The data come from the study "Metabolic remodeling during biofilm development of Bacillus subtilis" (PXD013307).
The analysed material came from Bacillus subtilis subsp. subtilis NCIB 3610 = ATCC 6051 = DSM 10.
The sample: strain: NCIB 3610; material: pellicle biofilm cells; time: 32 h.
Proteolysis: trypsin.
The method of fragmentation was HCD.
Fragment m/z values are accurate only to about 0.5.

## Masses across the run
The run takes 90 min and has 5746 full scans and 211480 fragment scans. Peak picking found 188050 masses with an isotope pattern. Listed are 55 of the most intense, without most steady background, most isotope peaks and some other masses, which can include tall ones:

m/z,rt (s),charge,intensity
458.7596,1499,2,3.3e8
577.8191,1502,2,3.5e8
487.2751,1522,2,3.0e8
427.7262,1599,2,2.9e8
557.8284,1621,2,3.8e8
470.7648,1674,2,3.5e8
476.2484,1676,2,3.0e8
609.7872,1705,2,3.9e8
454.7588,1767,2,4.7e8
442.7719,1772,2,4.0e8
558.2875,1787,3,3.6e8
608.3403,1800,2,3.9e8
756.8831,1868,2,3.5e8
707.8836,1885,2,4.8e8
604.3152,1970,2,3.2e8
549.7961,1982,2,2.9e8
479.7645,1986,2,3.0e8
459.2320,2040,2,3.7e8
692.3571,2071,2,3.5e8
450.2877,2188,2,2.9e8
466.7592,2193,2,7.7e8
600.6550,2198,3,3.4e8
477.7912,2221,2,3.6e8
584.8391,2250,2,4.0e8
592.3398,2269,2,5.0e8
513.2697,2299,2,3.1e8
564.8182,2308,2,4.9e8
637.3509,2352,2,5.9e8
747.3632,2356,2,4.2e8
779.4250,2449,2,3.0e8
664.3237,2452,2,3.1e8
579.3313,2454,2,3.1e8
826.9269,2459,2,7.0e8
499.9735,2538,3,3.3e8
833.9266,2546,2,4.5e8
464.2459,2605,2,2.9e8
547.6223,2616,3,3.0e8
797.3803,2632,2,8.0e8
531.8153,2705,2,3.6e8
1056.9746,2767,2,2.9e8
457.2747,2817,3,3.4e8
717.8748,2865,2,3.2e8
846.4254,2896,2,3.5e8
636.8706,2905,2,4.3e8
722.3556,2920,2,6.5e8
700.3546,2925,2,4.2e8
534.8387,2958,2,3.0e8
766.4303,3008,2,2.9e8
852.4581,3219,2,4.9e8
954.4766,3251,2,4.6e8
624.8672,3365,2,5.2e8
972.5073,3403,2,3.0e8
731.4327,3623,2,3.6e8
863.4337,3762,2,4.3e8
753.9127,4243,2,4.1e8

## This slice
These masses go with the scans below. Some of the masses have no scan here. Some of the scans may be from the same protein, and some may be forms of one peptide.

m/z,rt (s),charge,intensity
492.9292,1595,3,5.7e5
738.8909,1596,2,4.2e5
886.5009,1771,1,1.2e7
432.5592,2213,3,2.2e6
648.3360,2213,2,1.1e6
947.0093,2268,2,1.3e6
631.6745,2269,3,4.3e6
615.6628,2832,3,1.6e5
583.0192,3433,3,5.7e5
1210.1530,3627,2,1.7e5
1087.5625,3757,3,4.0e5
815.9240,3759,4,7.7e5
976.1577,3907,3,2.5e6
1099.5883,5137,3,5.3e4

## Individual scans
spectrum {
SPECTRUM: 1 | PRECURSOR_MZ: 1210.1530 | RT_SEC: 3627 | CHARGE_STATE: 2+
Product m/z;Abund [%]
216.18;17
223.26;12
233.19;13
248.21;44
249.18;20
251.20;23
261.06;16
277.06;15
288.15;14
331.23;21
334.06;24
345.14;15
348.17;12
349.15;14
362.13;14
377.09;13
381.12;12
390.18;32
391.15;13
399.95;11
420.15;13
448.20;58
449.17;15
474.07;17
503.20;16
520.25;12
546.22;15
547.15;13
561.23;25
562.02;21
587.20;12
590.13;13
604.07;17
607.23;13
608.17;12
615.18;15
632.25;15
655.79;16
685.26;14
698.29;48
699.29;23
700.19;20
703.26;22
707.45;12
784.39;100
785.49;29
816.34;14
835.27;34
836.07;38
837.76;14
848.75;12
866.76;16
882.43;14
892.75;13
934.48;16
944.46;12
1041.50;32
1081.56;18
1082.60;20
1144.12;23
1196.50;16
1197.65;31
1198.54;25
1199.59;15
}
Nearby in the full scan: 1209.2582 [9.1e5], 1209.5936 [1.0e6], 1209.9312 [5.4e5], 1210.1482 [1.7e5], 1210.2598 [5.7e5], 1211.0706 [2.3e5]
Assignment: SGFGVIAAINEGYVGTVPLNEALK - 0.90
Peak labels: y3 at 331.23, y7 at 784.39, y10 at 1041.50, b4 at 349.15, b5 at 448.20, b6 at 561.23, b7 at 632.25, b8 at 703.26, b9 at 816.34, b8-H2O at 685.26, a5 at 420.15, b5 isotope at 449.17, y7 isotope at 785.49

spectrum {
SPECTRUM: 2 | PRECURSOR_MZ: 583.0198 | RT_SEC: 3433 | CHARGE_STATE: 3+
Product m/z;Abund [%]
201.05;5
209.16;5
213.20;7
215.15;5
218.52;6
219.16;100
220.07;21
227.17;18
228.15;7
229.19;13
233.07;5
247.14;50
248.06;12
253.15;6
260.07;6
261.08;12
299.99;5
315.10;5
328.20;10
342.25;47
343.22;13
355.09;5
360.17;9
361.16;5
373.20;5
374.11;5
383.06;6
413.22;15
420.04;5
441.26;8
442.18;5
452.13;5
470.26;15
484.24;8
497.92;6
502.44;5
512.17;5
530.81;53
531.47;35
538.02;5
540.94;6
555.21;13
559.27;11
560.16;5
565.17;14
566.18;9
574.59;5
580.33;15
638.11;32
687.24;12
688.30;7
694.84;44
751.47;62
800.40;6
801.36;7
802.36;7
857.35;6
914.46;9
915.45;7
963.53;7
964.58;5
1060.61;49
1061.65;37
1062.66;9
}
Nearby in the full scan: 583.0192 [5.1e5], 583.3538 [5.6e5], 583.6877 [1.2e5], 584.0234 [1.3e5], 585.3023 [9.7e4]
Assignment: FVIIDVPYIKGELLK - 0.99
Peak labels: y2 at 260.07, y3 at 373.20, y5 at 559.27, y8 at 963.53, y9 at 1060.61, y10++ at 580.33, y11++ at 638.11, y12++ at 694.84, b2 at 247.14, b3 at 360.17, y4-H2O at 484.24, b3-H2O at 342.25, a2 at 219.16, y9++ or b9++ at 530.81, y6 or b6 at 687.24, y5 isotope at 560.16, y8 isotope at 964.58, y9 isotope at 1061.65

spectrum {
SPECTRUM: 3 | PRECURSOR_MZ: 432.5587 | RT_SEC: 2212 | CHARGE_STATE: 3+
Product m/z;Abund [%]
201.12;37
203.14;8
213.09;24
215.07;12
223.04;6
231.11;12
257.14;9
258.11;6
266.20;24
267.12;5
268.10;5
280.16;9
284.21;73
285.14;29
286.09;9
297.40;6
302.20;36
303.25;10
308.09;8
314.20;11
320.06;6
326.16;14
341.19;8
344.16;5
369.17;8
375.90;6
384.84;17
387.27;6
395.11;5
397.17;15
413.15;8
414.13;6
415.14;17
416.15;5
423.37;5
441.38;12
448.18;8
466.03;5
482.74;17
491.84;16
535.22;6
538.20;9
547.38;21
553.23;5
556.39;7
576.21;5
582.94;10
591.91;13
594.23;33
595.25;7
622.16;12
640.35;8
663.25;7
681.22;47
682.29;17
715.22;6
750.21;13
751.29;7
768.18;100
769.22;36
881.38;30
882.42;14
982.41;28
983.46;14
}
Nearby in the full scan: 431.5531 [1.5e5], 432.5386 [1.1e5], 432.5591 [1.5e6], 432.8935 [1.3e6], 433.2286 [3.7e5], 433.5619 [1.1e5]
Assignment: LAETLSSYFHK - 0.99
Peak labels: y2 at 284.21, y4 at 594.23, y5 at 681.22, y5++ at 341.19, y6 at 768.18, y6++ at 384.84, y7 at 881.38, y7++ at 441.38, y8 at 982.41, y8++ at 491.84, y9++ at 556.39, y10++ at 591.91, b3 at 314.20, b4 at 415.14, b6++ at 308.09, y3-H2O at 413.15, y4-H2O at 576.21, y5-H2O at 663.25, y8-H2O++ at 482.74, y9-H2O++ at 547.38, b4-H2O at 397.17, b4 isotope at 416.15, y4 isotope at 595.25, y5 isotope at 682.29, y6 isotope at 769.22, y7 isotope at 882.42, y8 isotope at 983.46

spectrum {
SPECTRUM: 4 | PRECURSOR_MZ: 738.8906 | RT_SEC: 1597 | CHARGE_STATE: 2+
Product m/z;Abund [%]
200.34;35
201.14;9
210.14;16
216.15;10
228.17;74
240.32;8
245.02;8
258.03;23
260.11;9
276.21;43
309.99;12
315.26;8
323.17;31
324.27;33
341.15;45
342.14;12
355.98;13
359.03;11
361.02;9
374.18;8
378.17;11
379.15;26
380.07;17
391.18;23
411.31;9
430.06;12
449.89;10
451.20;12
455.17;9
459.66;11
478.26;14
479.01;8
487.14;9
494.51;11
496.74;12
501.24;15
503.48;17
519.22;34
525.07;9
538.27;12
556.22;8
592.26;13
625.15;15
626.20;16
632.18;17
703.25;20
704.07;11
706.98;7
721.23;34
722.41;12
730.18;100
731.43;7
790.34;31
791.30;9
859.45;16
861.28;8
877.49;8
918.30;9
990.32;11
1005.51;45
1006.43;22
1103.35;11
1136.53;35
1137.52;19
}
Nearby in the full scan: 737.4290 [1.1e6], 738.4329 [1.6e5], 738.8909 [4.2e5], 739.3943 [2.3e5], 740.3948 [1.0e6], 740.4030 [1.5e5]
Assignment: QVLMSQSALKDEK - 0.99
Peak labels: y2 at 276.21, y3 at 391.18, y4 at 519.22, y5 at 632.18, y6 at 703.25, y7 at 790.34, y8 at 918.30, y8++ at 459.66, y9 at 1005.51, y9++ at 503.48, y10 at 1136.53, b2 at 228.17, b3 at 341.15, y3-NH3 at 374.18, y4-H2O at 501.24, b2-H2O at 210.14, b3-H2O at 323.17, b4-NH3 at 455.17, precursor-H2O++ at 730.18, y6 isotope at 704.07, y7 isotope at 791.30, y9 isotope at 1006.43, y10 isotope at 1137.52

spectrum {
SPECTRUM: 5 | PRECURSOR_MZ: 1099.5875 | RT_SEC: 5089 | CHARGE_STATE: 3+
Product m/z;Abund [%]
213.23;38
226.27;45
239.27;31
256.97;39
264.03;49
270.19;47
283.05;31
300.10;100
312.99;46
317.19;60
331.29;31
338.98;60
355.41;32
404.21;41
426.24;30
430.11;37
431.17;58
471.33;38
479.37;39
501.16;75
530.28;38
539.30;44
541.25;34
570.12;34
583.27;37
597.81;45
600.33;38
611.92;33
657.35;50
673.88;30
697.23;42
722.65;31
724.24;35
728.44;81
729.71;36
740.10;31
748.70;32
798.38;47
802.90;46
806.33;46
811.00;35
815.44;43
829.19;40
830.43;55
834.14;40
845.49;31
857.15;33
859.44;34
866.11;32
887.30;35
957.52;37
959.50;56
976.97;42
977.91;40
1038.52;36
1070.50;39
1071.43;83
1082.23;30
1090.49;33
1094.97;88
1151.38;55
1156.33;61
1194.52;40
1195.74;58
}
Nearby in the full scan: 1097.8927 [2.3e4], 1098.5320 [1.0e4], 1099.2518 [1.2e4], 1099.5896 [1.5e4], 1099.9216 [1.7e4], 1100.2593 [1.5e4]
Assignment: GNQMPDDVNALSPQIIIGAQYIQTAGVALGLK as its M+1 isotope - 0.90
Peak labels: y3 at 317.19, y6 at 600.33, y7 at 657.35, y8 at 728.44, y10 at 957.52, y11 at 1070.50, y21++ at 1071.43, b3 at 300.10, b4 at 431.17

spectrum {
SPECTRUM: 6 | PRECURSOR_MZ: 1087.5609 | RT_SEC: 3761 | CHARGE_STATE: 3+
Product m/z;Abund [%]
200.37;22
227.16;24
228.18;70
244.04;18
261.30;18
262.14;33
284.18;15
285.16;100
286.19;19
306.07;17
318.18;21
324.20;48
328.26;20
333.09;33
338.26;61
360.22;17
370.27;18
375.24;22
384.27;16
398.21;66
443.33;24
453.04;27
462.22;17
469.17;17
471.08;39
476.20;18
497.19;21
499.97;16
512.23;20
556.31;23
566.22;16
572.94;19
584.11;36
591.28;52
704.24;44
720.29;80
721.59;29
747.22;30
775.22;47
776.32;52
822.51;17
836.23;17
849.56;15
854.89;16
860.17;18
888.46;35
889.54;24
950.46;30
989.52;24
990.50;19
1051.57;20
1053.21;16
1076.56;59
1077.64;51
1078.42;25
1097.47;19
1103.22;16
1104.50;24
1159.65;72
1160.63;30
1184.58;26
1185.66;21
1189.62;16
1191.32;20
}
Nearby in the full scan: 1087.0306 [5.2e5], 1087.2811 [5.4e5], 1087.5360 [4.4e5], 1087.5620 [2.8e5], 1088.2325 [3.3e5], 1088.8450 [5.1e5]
Assignment: EGHFLYIDEINMAKPETLPILNGVLDYR - 0.90
Peak labels: y2 at 338.26, y4 at 566.22, y5++ at 333.09, y7 at 836.23, y10 at 1159.65, b3 at 324.20, b4 at 471.08, b5 at 584.11, b6 at 747.22, b9 at 1104.50, b18++ at 1051.57, b3-H2O at 306.07, b14-H2O++ at 822.51, y3++ or b4-H2O++ at 227.16, y3 or b4-H2O at 453.04, b7 or b23-H2O+++ at 860.17, y10 isotope at 1160.63

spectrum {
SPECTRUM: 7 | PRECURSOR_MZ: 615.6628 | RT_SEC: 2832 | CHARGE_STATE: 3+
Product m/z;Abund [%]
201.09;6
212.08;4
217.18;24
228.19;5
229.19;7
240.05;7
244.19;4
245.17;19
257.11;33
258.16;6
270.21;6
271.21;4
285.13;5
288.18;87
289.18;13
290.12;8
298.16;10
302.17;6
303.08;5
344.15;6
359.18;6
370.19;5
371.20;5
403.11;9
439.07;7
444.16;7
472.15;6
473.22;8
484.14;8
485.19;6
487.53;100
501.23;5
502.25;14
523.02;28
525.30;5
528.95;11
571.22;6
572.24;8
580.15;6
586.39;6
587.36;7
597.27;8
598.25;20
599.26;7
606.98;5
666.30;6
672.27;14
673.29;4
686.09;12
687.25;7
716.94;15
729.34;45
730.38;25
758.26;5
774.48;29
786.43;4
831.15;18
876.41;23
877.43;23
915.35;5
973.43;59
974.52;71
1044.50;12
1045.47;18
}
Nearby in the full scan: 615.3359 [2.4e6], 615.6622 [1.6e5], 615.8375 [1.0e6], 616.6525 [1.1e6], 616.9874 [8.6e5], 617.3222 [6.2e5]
Assignment: ALIDTC[Carbamidomethyl]DLAAYIPPRR - 0.90
Peak labels: y4 at 525.30, y9++ at 528.95, y11++ at 666.30, y12++ at 716.94, y13++ at 774.48, y14++ at 831.15, b3 at 298.16, b9 at 973.43, b9++ at 487.53, b10 at 1044.50, b10++ at 523.02, a3 at 270.21

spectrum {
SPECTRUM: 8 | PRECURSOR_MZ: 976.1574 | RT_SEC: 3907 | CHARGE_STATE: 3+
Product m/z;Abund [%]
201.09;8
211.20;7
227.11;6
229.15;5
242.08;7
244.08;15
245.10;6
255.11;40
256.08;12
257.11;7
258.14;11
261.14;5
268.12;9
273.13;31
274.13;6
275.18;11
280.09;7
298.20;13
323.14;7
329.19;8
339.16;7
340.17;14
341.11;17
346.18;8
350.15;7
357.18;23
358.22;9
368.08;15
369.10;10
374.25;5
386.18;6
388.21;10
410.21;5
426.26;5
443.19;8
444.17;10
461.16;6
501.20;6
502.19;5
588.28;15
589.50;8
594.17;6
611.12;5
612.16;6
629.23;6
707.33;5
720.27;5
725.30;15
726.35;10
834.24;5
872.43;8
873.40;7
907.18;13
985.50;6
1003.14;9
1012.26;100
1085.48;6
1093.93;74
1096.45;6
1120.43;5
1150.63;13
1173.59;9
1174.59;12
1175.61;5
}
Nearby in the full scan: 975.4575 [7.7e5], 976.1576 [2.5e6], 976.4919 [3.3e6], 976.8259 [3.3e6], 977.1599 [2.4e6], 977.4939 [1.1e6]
Assignment: ANSIQDIYPLSYMQEGMLFHSLLQK - 0.90
Peak labels: y2 at 275.18, y3 at 388.21, y4 at 501.20, y5 at 588.28, y7 at 872.43, y8 at 985.50, y10 at 1173.59, b3 at 273.13, b4 at 386.18, b6 at 629.23, y2-NH3 at 258.14, b3-H2O at 255.11, b4-H2O at 368.08, b6-NH3 at 612.16, a11 at 1174.59, y6 or b7-NH3 at 725.30

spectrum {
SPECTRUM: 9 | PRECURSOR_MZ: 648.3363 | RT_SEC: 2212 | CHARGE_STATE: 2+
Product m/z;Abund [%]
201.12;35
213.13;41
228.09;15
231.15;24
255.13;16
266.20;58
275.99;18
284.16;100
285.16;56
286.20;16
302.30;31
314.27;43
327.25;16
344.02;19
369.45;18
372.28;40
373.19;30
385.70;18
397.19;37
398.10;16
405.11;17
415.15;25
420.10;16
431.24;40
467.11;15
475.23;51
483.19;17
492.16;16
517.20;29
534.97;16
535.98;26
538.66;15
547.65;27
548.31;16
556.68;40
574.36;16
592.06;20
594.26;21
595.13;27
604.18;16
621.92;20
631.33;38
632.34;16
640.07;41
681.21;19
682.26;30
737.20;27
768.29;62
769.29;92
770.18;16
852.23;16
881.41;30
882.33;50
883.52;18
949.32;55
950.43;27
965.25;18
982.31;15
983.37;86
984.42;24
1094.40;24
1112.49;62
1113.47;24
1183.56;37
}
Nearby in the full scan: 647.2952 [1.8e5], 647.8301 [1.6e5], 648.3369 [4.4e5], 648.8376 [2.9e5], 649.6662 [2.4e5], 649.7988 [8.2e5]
The same neutral mass as scan 3, at another charge and at about the same time. Recurring here: that scan's b3, b4, y2, y4, y5, y6, y7 and y10++.
Assignment: LAETLSSYFHK - 0.99
Peak labels: y2 at 284.16, y3 at 431.24, y4 at 594.26, y5 at 681.21, y6 at 768.29, y7 at 881.41, y10++ at 592.06, b3 at 314.27, b4 at 415.15, y2-H2O at 266.20, b4-H2O at 397.19

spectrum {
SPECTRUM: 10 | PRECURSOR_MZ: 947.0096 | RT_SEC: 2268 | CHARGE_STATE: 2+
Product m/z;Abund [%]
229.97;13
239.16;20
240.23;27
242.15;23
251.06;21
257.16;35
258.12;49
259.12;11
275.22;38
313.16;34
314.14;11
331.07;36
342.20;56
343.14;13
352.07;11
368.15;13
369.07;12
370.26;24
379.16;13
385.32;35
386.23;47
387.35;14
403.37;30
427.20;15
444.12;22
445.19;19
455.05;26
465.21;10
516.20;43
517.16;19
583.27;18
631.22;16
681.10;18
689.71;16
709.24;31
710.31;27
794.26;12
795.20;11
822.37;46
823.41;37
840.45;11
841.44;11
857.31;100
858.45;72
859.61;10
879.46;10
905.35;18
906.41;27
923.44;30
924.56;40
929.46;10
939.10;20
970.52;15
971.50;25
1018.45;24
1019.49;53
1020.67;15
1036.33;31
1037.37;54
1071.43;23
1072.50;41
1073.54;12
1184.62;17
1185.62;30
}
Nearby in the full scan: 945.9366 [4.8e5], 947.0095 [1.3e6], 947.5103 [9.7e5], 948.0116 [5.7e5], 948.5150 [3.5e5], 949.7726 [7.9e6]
Assignment: TTQLQHLTLPEDIQQK - 0.99
Peak labels: y2 at 275.22, y4 at 516.20, y5 at 631.22, y7 at 857.31, y8 at 970.52, y9 at 1071.43, y10 at 1184.62, b3 at 331.07, b4 at 444.12, b6 at 709.24, b7 at 822.37, b8 at 923.44, y2-H2O at 257.16, b3-H2O at 313.16, b4-NH3 at 427.20, b8-H2O at 905.35, b8-NH3 at 906.41, b9-H2O at 1018.45, b9-NH3 at 1019.49, y4 isotope at 517.16, b9-NH3 isotope at 1020.67

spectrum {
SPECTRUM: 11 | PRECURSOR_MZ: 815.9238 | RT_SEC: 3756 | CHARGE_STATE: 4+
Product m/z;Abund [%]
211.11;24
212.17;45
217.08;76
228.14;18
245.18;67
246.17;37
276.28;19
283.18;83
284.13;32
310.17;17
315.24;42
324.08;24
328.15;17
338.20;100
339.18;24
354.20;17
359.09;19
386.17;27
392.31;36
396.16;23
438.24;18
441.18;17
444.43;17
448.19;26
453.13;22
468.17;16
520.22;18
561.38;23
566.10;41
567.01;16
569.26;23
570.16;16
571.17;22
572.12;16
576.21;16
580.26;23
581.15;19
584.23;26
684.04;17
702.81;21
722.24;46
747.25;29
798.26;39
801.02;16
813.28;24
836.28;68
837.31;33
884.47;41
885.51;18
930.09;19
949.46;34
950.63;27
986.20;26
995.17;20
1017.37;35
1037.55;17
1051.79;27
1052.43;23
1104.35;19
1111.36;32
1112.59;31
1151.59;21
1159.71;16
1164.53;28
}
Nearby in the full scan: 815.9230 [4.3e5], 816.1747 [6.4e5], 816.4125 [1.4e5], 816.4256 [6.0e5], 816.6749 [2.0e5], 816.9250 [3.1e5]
Same neutral mass as scan 6, in a different charge state and at about the same time. The peaks in common include that scan's b5, b6, b9, b18++, y2, y4, y7 and y10.
Assignment: EGHFLYIDEINMAKPETLPILNGVLDYR - 0.99
Peak labels: y2 at 338.20, y3 at 453.13, y4 at 566.10, y6 at 722.24, y7 at 836.28, y8 at 949.46, y10 at 1159.71, y10++ at 580.26, b3 at 324.08, b5 at 584.23, b6 at 747.25, b9 at 1104.35, b17++ at 995.17, b18++ at 1051.79, y4 isotope at 567.01, y7 isotope at 837.31

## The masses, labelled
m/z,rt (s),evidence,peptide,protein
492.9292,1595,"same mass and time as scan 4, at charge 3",QVLMSQSALKDEK,yojN
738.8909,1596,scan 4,QVLMSQSALKDEK,yojN
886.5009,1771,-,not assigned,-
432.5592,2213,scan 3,LAETLSSYFHK,yojN
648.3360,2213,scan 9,LAETLSSYFHK,yojN
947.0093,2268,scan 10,TTQLQHLTLPEDIQQK,yojN
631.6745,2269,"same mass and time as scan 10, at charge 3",TTQLQHLTLPEDIQQK,yojN
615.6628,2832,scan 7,ALIDTC[Carbamidomethyl]DLAAYIPPRR,yojN
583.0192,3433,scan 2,FVIIDVPYIKGELLK,yojN
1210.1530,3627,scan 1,SGFGVIAAINEGYVGTVPLNEALK,yojN
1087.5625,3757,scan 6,EGHFLYIDEINMAKPETLPILNGVLDYR,yojN
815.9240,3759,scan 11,EGHFLYIDEINMAKPETLPILNGVLDYR,yojN
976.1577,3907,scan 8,ANSIQDIYPLSYMQEGMLFHSLLQK,ppsD
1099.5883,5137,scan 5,GNQMPDDVNALSPQIIIGAQYIQTAGVALGLK as its M+1 isotope,pdhA

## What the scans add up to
- Scans 1, 2, 3, 4, 6, 7, 9, 10 and 11: 7 peptides of Uncharacterized protein YojN (yojN, O31850). These scans cover residues 10-25, 81-91, 135-162, 178-201, 204-231 and 261-276 of its 304 residues.